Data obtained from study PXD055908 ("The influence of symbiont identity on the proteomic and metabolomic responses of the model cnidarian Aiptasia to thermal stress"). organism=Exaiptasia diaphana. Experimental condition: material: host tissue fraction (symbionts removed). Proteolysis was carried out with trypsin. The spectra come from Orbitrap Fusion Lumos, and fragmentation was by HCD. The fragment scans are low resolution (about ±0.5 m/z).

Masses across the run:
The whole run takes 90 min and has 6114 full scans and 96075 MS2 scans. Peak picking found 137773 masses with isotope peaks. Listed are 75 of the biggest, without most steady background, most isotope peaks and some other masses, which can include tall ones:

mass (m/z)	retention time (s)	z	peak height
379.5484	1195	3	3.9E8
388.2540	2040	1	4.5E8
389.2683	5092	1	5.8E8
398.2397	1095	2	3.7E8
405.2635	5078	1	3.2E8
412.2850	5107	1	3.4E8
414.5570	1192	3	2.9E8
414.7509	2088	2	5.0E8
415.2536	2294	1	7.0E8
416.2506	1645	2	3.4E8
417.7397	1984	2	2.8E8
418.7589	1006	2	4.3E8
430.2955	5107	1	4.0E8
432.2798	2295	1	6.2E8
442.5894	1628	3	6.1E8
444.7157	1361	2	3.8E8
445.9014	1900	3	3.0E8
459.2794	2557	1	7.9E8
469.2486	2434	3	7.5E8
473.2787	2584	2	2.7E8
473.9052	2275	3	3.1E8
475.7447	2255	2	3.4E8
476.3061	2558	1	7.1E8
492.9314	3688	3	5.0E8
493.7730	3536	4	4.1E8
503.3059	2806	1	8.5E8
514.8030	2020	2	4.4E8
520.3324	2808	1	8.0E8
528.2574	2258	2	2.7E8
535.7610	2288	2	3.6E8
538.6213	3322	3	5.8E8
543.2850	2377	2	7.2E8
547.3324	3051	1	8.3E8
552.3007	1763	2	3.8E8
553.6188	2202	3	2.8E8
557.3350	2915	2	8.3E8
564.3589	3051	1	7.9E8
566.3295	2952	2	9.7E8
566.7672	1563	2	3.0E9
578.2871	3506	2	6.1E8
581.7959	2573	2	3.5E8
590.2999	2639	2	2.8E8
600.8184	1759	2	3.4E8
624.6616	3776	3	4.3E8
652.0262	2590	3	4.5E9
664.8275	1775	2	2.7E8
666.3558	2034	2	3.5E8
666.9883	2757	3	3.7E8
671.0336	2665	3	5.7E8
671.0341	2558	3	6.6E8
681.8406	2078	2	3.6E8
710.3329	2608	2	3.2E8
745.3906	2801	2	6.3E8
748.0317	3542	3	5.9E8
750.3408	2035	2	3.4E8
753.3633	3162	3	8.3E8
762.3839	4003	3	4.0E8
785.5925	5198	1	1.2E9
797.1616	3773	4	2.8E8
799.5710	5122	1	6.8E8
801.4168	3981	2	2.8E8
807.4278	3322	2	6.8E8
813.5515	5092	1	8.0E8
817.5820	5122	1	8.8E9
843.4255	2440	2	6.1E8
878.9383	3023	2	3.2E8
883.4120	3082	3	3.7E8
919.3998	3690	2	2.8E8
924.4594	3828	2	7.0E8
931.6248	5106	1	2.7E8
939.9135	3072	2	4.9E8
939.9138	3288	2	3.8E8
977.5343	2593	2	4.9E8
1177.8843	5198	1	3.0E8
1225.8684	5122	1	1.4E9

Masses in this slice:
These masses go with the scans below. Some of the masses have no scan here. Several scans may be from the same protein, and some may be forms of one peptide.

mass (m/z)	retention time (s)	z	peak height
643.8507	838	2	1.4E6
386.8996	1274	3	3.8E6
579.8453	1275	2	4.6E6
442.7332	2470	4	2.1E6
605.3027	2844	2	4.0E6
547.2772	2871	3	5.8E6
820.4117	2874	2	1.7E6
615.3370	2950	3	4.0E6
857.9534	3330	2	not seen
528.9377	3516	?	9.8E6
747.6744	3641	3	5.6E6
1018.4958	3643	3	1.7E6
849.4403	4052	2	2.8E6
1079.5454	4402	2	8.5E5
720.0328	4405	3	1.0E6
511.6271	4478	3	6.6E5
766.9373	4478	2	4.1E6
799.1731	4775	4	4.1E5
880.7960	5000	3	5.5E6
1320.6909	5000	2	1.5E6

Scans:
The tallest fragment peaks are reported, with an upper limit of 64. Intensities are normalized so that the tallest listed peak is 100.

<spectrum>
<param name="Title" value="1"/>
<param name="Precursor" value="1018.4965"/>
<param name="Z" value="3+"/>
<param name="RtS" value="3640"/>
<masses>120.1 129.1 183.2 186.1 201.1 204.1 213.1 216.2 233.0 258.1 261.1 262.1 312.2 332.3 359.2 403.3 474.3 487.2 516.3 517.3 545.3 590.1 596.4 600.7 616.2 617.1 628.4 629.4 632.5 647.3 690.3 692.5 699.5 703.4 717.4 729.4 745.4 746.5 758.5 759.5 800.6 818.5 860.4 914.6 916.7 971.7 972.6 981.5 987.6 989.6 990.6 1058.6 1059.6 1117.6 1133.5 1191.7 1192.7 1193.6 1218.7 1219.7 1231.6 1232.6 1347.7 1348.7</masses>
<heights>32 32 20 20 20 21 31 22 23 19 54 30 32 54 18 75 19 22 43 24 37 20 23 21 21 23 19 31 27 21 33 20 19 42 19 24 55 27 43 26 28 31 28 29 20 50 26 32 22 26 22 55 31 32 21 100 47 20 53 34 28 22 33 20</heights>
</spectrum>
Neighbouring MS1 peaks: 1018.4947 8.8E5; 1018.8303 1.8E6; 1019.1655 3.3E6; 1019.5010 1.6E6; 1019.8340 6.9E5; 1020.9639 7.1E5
First choice: KSTEVTVDEQNFLSQEC[Carbamidomethyl]SGGVELLAAGGK
Confidence: firm, 99%
From: Vacuolar ATP synthase subunit E (A0A913WTK4)
Labelled peaks:
120.1  immonium F
129.1  y1-H2O
186.1  y2-H2O
204.1  y2
216.2  b2
261.1  y3
332.3  y4
403.3  y5
516.3  y6
545.3  b5
616.2  b11(2+)
628.4  b6-H2O
629.4  y7
717.4  a7
729.4  y15-H2O(2+)
745.4  b7
758.5  y8
759.5  y8 13C
860.4  b8
914.6  y10
971.7  y11
972.6  y11 13C
989.6  b9 or b17-H2O(2+)
1058.6  y12
1059.6  y12 13C
1117.6  b10
1218.7  y13
1219.7  y13 13C
1231.6  b11
1232.6  b11 13C
1347.7  y14
1348.7  y14 13C

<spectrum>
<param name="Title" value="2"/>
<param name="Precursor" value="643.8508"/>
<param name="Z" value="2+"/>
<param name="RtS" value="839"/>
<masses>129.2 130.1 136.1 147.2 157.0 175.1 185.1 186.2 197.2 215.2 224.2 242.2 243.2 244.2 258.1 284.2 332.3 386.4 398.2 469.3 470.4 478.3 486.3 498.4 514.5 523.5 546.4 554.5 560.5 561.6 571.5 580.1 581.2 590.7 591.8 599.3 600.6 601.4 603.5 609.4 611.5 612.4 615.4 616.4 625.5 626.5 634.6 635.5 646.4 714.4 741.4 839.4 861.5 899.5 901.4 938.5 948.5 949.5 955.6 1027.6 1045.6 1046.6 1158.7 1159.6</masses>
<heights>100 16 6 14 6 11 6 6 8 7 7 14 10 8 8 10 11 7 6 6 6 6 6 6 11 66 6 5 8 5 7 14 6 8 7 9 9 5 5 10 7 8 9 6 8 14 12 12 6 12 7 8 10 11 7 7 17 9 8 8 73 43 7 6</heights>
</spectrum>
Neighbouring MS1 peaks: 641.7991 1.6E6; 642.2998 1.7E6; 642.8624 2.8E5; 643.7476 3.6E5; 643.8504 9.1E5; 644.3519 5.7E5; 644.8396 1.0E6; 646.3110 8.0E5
First choice: KLPSGEDLDGKK
Confidence: firm, 99%
From: DUF885 domain-containing protein (A0A913Y4U8)
Labelled peaks:
129.2  y1-H2O
147.2  y1
224.2  b2-H2O
242.2  b2
332.3  y3
478.3  b9(2+)
514.5  y10-H2O(2+)
523.5  y10(2+)
560.5  y5
580.1  y11(2+)
612.4  b6
861.5  y8
938.5  b9-NH3
948.5  y9
949.5  y9 13C
955.6  b9
1027.6  y10-H2O
1045.6  y10
1046.6  y10 13C
1158.7  y11
1159.6  y11 13C

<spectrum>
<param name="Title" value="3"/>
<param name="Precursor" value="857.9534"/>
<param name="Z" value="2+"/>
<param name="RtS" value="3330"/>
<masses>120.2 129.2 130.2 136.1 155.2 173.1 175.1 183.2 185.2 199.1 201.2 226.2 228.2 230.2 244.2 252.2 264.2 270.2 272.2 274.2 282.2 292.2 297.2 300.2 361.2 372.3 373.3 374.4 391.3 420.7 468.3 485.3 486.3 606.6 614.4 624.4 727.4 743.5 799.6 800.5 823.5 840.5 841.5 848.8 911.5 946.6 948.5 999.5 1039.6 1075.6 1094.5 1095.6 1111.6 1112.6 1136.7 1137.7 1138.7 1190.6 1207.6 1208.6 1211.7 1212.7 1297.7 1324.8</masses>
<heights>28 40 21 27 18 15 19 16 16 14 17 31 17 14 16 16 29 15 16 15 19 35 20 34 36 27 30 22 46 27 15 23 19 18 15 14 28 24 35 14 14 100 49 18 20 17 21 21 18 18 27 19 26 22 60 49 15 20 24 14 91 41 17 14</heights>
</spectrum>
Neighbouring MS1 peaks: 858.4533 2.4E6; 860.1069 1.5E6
First choice: QYVLPDGSQIEIGPAK
Confidence: firm, 98%
From: Beta-centractin (A0A913Y1N4)
Labelled peaks:
129.2  y1-H2O
136.1  immonium Y
201.2  y2-NH3
264.2  a2
274.2  b2-H2O
292.2  b2
297.2  y3-H2O
372.3  y4
373.3  b3-H2O
391.3  b3
485.3  y5
606.6  y12(2+)
614.4  y6
727.4  y7
999.5  y10
1211.7  y12
1212.7  y12 13C
1324.8  y13

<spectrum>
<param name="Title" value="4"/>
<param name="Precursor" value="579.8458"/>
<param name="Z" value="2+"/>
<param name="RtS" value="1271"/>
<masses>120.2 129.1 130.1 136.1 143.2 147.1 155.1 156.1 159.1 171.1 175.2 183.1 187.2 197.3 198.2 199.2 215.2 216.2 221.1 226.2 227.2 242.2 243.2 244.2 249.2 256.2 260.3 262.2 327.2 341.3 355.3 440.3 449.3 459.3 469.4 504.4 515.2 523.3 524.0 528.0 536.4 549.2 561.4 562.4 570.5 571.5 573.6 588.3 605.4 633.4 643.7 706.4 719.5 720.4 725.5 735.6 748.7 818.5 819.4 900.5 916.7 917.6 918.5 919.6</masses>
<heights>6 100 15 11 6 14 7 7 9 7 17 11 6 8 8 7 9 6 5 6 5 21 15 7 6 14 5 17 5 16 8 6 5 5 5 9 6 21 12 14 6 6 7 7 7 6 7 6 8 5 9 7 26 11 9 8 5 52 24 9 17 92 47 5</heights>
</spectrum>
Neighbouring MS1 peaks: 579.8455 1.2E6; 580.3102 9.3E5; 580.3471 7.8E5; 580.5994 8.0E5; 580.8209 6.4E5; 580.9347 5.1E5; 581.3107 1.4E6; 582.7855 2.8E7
First choice: IKVVNTLESR
Confidence: firm, 99%
From: Vacuolar ATP synthase subunit E (A0A913WTK4)
Labelled peaks:
175.2  y1
242.2  b2
262.2  y2
341.3  b3
440.3  b4
459.3  y8(2+)
504.4  y4
523.3  y9(2+)
536.4  b5-H2O
588.3  y5-NH3
605.4  y5
719.5  y6
720.4  y6 13C
818.5  y7
819.4  y7 13C
900.5  y8-NH3
917.6  y8
918.5  y8 13C

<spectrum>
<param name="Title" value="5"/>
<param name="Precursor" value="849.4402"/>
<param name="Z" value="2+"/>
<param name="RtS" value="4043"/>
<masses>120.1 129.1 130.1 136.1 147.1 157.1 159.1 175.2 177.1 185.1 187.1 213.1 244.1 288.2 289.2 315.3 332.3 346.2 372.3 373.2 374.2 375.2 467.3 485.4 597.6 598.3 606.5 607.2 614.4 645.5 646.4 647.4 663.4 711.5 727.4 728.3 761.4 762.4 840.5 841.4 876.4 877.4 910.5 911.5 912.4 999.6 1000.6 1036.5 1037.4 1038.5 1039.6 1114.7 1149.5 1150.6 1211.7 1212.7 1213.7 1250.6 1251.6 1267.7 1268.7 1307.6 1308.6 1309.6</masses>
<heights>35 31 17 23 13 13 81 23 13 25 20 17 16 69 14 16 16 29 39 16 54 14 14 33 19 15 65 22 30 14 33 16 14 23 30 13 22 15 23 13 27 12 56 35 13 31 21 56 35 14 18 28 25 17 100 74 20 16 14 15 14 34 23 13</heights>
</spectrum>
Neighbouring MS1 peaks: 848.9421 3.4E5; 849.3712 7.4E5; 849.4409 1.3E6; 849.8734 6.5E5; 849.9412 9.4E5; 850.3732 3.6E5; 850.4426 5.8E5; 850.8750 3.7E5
Against scan 3, this peptide measures about 17.03 Da lighter. Shared peaks include that scan's y4, y5, y6, y7, y10, y12 and y12(2+). Shifted by that mass: that scan's b3 to 374.2.
First choice: [Gln->pyro-Glu]-QYVLPDGSQIEIGPAK
Confidence: firm, 99%
From: Beta-centractin (A0A913Y1N4)
Labelled peaks:
129.1  y1-H2O
136.1  immonium Y
147.1  y1
315.3  y3
346.2  a3
372.3  y4
374.2  b3
375.2  b3 13C
467.3  y5-H2O
485.4  y5
606.5  y12(2+)
614.4  y6
727.4  y7
728.3  y7 13C
840.5  p-H2O(2+)
999.6  y10
1000.6  y10 13C
1114.7  y11
1211.7  y12
1212.7  y12 13C
1213.7  b11

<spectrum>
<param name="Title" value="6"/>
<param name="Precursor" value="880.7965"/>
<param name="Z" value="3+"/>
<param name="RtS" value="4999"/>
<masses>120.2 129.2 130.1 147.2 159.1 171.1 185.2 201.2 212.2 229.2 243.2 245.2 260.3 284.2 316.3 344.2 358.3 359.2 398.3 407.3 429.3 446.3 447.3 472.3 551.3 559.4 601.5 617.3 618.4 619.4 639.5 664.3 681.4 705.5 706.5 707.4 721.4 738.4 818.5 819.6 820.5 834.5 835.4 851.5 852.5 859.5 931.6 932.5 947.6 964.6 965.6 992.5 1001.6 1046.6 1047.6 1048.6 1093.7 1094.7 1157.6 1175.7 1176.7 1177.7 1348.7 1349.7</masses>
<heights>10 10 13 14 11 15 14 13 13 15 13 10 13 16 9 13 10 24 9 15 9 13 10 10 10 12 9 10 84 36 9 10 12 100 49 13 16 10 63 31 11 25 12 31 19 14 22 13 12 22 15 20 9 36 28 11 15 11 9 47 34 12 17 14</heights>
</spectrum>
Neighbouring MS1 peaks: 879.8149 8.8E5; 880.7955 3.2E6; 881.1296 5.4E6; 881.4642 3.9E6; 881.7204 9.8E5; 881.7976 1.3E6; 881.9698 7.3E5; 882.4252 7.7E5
First choice: VALNGPEGILEEGSVEDLLSPNFLK
Confidence: firm, 99%
From: DUF885 domain-containing protein (A0A913Y4U8)
Labelled peaks:
120.2  immonium F
129.2  y1-H2O
130.1  y1-NH3
147.2  y1
171.1  b2
243.2  y2-NH3
260.3  y2
284.2  b3
398.3  b4
407.3  y3
618.4  y5
619.4  y5 13C
664.3  b7-NH3
681.4  b7 or y12(2+)
705.5  y6
706.5  y6 13C
721.4  b8-NH3
738.4  b8
818.5  y7
819.6  y7 13C
834.5  b9-NH3
835.4  b9-NH3 13C
851.5  b9
852.5  b9 13C
931.6  y8
932.5  y8 13C
947.6  b10-NH3
964.6  b10
965.6  b10 13C
1046.6  y9
1047.6  y9 13C
1093.7  b11 or y20(2+)
1157.6  y10-H2O
1175.7  y10
1176.7  y10 13C
1348.7  b14-H2O
1349.7  b14-H2O 13C

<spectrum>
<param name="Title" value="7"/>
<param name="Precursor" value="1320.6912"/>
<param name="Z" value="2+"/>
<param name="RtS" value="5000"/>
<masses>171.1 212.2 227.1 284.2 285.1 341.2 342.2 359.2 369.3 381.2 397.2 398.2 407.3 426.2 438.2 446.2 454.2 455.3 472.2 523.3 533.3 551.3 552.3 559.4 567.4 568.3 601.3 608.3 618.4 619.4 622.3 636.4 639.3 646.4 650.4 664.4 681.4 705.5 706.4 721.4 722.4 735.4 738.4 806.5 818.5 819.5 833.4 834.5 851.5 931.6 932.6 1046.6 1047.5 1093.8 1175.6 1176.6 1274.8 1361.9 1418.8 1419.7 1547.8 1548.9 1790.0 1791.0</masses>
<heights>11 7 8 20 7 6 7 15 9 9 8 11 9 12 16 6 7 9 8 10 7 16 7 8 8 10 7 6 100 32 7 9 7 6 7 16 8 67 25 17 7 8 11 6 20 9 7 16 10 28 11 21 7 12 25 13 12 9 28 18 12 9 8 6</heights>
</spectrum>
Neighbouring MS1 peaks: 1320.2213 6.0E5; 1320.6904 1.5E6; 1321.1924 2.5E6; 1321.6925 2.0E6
The same neutral mass as scan 6, at another charge and at about the same time. The peaks in common include that scan's b9, y3, y5, y6, y7, y8, y9 and y10.
First choice: VALNGPEGILEEGSVEDLLSPNFLK
Confidence: firm, 99%
From: DUF885 domain-containing protein (A0A913Y4U8)
Labelled peaks:
171.1  b2
284.2  b3
381.2  b4-NH3
398.2  b4
407.3  y3
438.2  b5-NH3
455.3  b5
552.3  b6
601.3  y5-NH3
618.4  y5
619.4  y5 13C
664.4  b7-NH3
681.4  b7
705.5  y6
706.4  y6 13C
721.4  b8-NH3
722.4  b8-NH3 13C
738.4  b8
818.5  y7
819.5  y7 13C
833.4  b9-H2O
834.5  b9-NH3
851.5  b9
931.6  y8
932.6  y8 13C
1046.6  y9
1047.5  y9 13C
1093.8  y20(2+) or b11
1175.6  y10
1176.6  y10 13C
1274.8  y11
1361.9  y12
1418.8  y13
1419.7  y13 13C
1547.8  y14
1548.9  y14 13C
1790.0  y16
1791.0  y16 13C

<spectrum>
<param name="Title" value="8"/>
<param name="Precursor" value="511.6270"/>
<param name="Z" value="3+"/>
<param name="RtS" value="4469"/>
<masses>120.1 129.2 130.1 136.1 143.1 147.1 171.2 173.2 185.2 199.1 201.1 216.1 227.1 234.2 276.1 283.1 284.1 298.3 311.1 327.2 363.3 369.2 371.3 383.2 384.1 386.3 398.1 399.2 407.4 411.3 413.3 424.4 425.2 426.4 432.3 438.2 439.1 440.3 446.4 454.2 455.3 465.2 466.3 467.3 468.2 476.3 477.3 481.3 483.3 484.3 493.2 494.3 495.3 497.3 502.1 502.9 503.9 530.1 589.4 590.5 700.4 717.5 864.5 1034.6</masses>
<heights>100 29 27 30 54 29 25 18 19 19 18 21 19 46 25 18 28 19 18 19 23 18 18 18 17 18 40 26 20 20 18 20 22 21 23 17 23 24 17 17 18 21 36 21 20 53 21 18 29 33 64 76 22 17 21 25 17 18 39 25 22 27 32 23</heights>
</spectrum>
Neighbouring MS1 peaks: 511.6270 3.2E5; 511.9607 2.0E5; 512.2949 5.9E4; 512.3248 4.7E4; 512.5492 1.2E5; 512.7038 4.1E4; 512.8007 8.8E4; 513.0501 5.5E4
First choice: GLISQGLFQLLESK
Confidence: firm, 99%
From: Vacuolar ATP synthase subunit E (A0A913WTK4)
Labelled peaks:
120.1  immonium F
129.2  y1-H2O
143.1  a2
147.1  y1
171.2  b2
216.1  y2-H2O
234.2  y2
284.1  b3
363.3  y3
371.3  b4
476.3  y4
477.3  y4 13C
481.3  b5-H2O
589.4  y5
700.4  y6-NH3
717.5  y6
864.5  y7
1034.6  y9

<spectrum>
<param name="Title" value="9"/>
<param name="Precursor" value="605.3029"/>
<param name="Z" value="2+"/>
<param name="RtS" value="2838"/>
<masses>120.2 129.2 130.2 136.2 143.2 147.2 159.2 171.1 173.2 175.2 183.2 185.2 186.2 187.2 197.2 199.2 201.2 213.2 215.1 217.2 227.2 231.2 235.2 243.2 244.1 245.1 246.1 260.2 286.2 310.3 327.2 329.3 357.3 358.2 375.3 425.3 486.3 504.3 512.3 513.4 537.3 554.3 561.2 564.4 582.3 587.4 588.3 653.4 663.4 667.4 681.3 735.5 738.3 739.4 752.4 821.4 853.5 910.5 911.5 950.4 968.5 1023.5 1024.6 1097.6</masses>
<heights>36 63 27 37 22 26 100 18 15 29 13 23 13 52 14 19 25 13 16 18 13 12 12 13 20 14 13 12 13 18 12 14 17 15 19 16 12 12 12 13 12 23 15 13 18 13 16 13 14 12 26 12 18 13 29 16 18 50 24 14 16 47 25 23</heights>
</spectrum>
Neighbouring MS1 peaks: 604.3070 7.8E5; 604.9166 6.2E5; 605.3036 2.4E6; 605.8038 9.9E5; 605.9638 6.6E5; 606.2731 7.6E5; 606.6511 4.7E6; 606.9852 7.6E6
First choice: SVLGDAIEDYK
Confidence: firm, 99%
From: Vacuolar ATP synthase subunit E (A0A913WTK4)
Labelled peaks:
129.2  y1-H2O
136.2  immonium Y
147.2  y1
159.2  a2
187.2  b2
310.3  y2
329.3  a4
357.3  b4
425.3  y3
512.3  y9(2+)
537.3  y4-NH3
554.3  y4
667.4  y5
738.3  y6
853.5  y7
910.5  y8
911.5  y8 13C
1023.5  y9
1024.6  y9 13C

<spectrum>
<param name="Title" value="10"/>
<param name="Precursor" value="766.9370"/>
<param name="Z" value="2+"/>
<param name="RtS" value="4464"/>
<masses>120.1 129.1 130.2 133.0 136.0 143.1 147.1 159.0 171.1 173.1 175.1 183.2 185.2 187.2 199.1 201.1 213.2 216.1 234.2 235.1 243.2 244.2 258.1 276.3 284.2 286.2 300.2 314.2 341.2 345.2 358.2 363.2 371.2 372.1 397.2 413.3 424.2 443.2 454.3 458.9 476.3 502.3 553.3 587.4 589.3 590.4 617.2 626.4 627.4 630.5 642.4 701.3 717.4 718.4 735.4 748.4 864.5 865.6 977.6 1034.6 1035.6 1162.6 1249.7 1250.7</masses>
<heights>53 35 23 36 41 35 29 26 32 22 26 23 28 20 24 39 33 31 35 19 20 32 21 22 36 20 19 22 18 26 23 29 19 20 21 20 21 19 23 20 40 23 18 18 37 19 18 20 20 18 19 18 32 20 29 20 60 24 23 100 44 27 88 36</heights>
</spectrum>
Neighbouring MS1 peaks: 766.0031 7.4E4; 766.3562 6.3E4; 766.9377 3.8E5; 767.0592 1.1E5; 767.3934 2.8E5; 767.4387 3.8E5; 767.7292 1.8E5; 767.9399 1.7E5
The same neutral mass as scan 8, at another charge and at about the same time. Recurring here: scan 8's y1, y2, y3, y4, y5, y6, y7 and y9.
First choice: GLISQGLFQLLESK
Confidence: firm, 99%
From: Vacuolar ATP synthase subunit E (A0A913WTK4)
Labelled peaks:
120.1  immonium F
129.1  y1-H2O
143.1  a2
147.1  y1
171.1  b2
216.1  y2-H2O
234.2  y2
284.2  b3
345.2  y3-H2O
363.2  y3
371.2  b4
476.3  y4
589.3  y5
590.4  y5 13C
717.4  y6
864.5  y7
865.6  y7 13C
977.6  y8
1034.6  y9
1035.6  y9 13C
1162.6  y10
1249.7  y11
1250.7  y11 13C

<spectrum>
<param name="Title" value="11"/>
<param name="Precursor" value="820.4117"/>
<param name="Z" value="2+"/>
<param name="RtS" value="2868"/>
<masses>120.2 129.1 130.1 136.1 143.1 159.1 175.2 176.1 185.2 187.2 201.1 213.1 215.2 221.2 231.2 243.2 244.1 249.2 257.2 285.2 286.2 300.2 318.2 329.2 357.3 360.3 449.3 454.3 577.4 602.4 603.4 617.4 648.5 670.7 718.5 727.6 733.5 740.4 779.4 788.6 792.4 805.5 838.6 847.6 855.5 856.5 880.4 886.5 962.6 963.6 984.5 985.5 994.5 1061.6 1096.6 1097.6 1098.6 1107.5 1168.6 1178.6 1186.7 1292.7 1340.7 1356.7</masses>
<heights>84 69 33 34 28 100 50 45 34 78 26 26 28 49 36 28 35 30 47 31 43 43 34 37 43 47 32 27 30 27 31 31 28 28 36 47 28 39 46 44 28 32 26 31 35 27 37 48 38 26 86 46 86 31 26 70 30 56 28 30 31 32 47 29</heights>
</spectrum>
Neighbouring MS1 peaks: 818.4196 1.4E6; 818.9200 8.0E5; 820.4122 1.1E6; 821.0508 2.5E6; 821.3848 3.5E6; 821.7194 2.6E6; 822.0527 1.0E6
Compared with scan 9, this peptide measures about 430.22 Da heavier. Recurring here: scan 9's b2 and b4. Shifted by that mass: that scan's y1 to 577.4 (y5 here), y2 to 740.4 (y6 here), y3 to 855.5 (y7 here), y4 to 984.5 (y8 here), y5 to 1097.6 (y9 here).
First choice: SVLGDAIEDYKNSTK
Confidence: firm, 99%
From: Vacuolar ATP synthase subunit E (A0A913WTK4)
Labelled peaks:
129.1  y1-H2O
136.1  immonium Y
159.1  a2
187.2  b2
300.2  b3
329.2  a4
357.3  b4
449.3  y4
454.3  b5-H2O
577.4  y5
670.7  y12(2+)
727.6  y13(2+)
740.4  y6
855.5  y7
984.5  y8
985.5  y8 13C
1097.6  y9
1098.6  y9 13C
1168.6  y10
1340.7  y12

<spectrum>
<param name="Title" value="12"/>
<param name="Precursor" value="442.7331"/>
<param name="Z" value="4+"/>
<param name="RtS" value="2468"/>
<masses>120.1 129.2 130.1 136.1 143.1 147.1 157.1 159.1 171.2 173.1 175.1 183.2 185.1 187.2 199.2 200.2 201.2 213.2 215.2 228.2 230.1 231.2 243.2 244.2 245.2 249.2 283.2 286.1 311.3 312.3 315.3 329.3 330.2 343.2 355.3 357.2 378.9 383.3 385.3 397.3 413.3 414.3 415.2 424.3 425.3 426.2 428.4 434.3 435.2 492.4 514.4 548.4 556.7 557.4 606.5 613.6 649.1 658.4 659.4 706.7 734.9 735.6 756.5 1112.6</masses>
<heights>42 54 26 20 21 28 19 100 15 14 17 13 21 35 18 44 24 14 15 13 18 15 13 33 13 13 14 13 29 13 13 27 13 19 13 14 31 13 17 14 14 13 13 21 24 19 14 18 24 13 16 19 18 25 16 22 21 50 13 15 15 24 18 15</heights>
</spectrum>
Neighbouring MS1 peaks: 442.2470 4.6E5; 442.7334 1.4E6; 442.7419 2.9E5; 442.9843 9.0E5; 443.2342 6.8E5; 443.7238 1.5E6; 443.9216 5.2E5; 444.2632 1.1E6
Compared with scan 11, this peptide measures about 128.09 Da heavier. Recurring here: scan 11's b2 and b4. Moved by the same mass, divided by the ion's charge: scan 11's y8 to 1112.6 (y9 here), y12(2+) to 734.9 (y13(2+) here).
First choice: SVLGDAIEDYKNSTKK
Confidence: firm, 99%
From: Vacuolar ATP synthase subunit E (A0A913WTK4)
Labelled peaks:
129.2  y1-H2O
136.1  immonium Y
147.1  y1
159.1  a2
187.2  b2
357.2  b4
492.4  y8(2+)
556.7  y9(2+)
613.6  y10(2+)
649.1  y11(2+)
706.7  y12(2+)
734.9  y13(2+)
1112.6  y9

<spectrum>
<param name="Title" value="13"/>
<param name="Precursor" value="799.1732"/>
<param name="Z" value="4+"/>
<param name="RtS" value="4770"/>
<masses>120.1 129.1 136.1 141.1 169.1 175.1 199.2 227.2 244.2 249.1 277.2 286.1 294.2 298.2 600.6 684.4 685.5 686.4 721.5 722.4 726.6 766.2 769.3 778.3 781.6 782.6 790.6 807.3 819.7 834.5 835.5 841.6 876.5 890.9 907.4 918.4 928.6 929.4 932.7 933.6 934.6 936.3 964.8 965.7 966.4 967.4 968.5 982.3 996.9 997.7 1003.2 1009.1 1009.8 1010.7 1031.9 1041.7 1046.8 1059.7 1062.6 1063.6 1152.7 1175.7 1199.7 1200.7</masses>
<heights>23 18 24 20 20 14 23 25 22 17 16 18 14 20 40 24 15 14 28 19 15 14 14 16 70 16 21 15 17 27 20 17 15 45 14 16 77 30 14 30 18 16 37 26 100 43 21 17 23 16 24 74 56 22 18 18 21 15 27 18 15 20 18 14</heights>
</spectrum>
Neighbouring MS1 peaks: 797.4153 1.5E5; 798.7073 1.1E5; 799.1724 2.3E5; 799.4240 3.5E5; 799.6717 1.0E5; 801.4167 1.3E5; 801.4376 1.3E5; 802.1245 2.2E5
First choice: APEILFRPDLIGEENEGIHEVLSFAIQR at M+1
Confidence: firm, 98%
From: Beta-centractin (A0A913Y1N4)
Labelled peaks:
120.1  immonium F
141.1  a2
169.1  b2
175.1  y1
244.2  y4(2+)
286.1  y2-NH3
298.2  b3
600.6  y10(2+)
721.5  y6
726.6  b13(2+)
807.3  y14(2+)
834.5  y7
841.6  y22(3+)
890.9  y23(3+)
928.6  y24(3+)
933.6  y8
934.6  y8 13C
936.3  y16(2+)
964.8  y17(2+)
1009.1  y26(3+)
1062.6  y9
1063.6  y9 13C
1152.7  b10
1199.7  y10
1200.7  y10 13C

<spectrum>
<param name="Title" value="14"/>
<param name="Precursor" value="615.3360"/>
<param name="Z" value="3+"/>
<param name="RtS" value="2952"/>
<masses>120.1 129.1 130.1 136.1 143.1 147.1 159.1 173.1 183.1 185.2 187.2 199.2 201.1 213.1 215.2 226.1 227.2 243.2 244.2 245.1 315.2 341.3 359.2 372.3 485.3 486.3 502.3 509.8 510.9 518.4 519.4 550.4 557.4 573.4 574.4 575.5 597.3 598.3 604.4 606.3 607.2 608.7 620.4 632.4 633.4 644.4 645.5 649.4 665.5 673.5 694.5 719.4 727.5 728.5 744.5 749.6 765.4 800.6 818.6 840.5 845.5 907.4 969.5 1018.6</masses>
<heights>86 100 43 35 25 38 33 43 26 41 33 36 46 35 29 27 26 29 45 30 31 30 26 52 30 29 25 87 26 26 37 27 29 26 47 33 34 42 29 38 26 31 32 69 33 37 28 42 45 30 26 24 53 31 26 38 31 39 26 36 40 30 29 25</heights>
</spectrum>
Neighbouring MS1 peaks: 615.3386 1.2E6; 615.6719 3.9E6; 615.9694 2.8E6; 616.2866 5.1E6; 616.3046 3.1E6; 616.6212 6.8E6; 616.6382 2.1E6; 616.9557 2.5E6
First choice: KQYVLPDGSQIEIGPAK at M+1
Confidence: good, 95%
From: Beta-centractin (A0A913Y1N4)
Labelled peaks:
129.1  y1-H2O or b2(2+)
136.1  immonium Y
147.1  y1
243.2  y5(2+)
315.2  y3
372.3  y4
485.3  y5
502.3  b4-NH3
519.4  b4
604.4  a5
632.4  b5
633.4  b5 13C
727.5  y7
728.5  y7 13C
765.4  b14(2+)

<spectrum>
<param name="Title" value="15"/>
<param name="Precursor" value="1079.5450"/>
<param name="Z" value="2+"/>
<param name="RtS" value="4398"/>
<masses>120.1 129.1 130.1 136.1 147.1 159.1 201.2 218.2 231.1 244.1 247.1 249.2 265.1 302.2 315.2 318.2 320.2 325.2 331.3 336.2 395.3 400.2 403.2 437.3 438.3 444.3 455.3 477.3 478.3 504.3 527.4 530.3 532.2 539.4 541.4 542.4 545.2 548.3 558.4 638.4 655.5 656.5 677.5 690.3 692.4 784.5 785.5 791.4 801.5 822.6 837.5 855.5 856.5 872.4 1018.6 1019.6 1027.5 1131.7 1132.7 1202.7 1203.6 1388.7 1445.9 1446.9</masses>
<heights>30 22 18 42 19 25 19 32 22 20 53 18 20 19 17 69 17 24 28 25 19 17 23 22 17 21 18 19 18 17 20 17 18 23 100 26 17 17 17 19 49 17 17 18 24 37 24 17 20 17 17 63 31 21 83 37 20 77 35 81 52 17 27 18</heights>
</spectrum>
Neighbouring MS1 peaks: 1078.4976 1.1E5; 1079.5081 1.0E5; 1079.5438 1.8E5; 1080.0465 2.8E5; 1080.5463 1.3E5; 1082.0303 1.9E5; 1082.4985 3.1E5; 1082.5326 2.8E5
First choice: YTAFTEGWALYAENPLIAK
Confidence: firm, 99%
From: DUF885 domain-containing protein (A0A913Y4U8)
Labelled peaks:
120.1  immonium F
129.1  y1-H2O
147.1  y1
159.1  immonium W
201.2  y2-NH3
218.2  y2
247.1  b2-H2O
265.1  b2
318.2  b3-H2O
331.3  y3
336.2  b3
444.3  y4
455.3  a4
541.4  y5
542.4  y5 13C
638.4  y6-NH3
655.5  y6
656.5  y6 13C
784.5  y7
785.5  y7 13C
837.5  y8-H2O
855.5  y8
856.5  y8 13C
1018.6  y9
1019.6  y9 13C
1027.5  b9
1131.7  y10
1132.7  y10 13C
1202.7  y11
1203.6  y11 13C
1388.7  y12
1445.9  y13
1446.9  y13 13C

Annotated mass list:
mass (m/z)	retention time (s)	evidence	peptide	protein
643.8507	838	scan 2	KLPSGEDLDGKK	DUF885 domain-containing protein (A0A913Y4U8)
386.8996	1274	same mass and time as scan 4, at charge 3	IKVVNTLESR	Vacuolar ATP synthase subunit E (A0A913WTK4)
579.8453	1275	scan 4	IKVVNTLESR	Vacuolar ATP synthase subunit E (A0A913WTK4)
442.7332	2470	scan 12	SVLGDAIEDYKNSTKK	Vacuolar ATP synthase subunit E (A0A913WTK4)
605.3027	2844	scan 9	SVLGDAIEDYK	Vacuolar ATP synthase subunit E (A0A913WTK4)
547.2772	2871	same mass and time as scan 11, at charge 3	SVLGDAIEDYKNSTK	Vacuolar ATP synthase subunit E (A0A913WTK4)
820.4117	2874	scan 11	SVLGDAIEDYKNSTK	Vacuolar ATP synthase subunit E (A0A913WTK4)
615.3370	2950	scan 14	KQYVLPDGSQIEIGPAK at M+1	Beta-centractin (A0A913Y1N4)
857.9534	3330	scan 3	QYVLPDGSQIEIGPAK	Beta-centractin (A0A913Y1N4)
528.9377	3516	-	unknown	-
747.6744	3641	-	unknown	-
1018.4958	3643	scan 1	KSTEVTVDEQNFLSQEC[Carbamidomethyl]SGGVELLAAGGK	Vacuolar ATP synthase subunit E (A0A913WTK4)
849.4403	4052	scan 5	[Gln->pyro-Glu]-QYVLPDGSQIEIGPAK	Beta-centractin (A0A913Y1N4)
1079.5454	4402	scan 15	YTAFTEGWALYAENPLIAK	DUF885 domain-containing protein (A0A913Y4U8)
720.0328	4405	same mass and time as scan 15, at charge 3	YTAFTEGWALYAENPLIAK	DUF885 domain-containing protein (A0A913Y4U8)
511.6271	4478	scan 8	GLISQGLFQLLESK	Vacuolar ATP synthase subunit E (A0A913WTK4)
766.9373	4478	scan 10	GLISQGLFQLLESK	Vacuolar ATP synthase subunit E (A0A913WTK4)
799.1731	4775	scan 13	APEILFRPDLIGEENEGIHEVLSFAIQR at M+1	Beta-centractin (A0A913Y1N4)
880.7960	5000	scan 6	VALNGPEGILEEGSVEDLLSPNFLK	DUF885 domain-containing protein (A0A913Y4U8)
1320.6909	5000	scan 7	VALNGPEGILEEGSVEDLLSPNFLK	DUF885 domain-containing protein (A0A913Y4U8)

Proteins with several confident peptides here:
- Scans 1, 4, 8, 9, 10, 11 and 12: 6 peptides of Vacuolar ATP synthase subunit E (A0A913WTK4). These scans cover residues 118-131 and 146-199 of its 226 residues.
- Scans 2, 6, 7 and 15: 3 peptides of DUF885 domain-containing protein (A0A913Y4U8). These scans cover residues 253-277, 359-370 and 588-606 of its 780 residues.
- Scans 3, 5, 13 and 14: 3 peptides of Beta-centractin (A0A913Y1N4). These scans cover residues 239-255 and 258-285 of its 376 residues.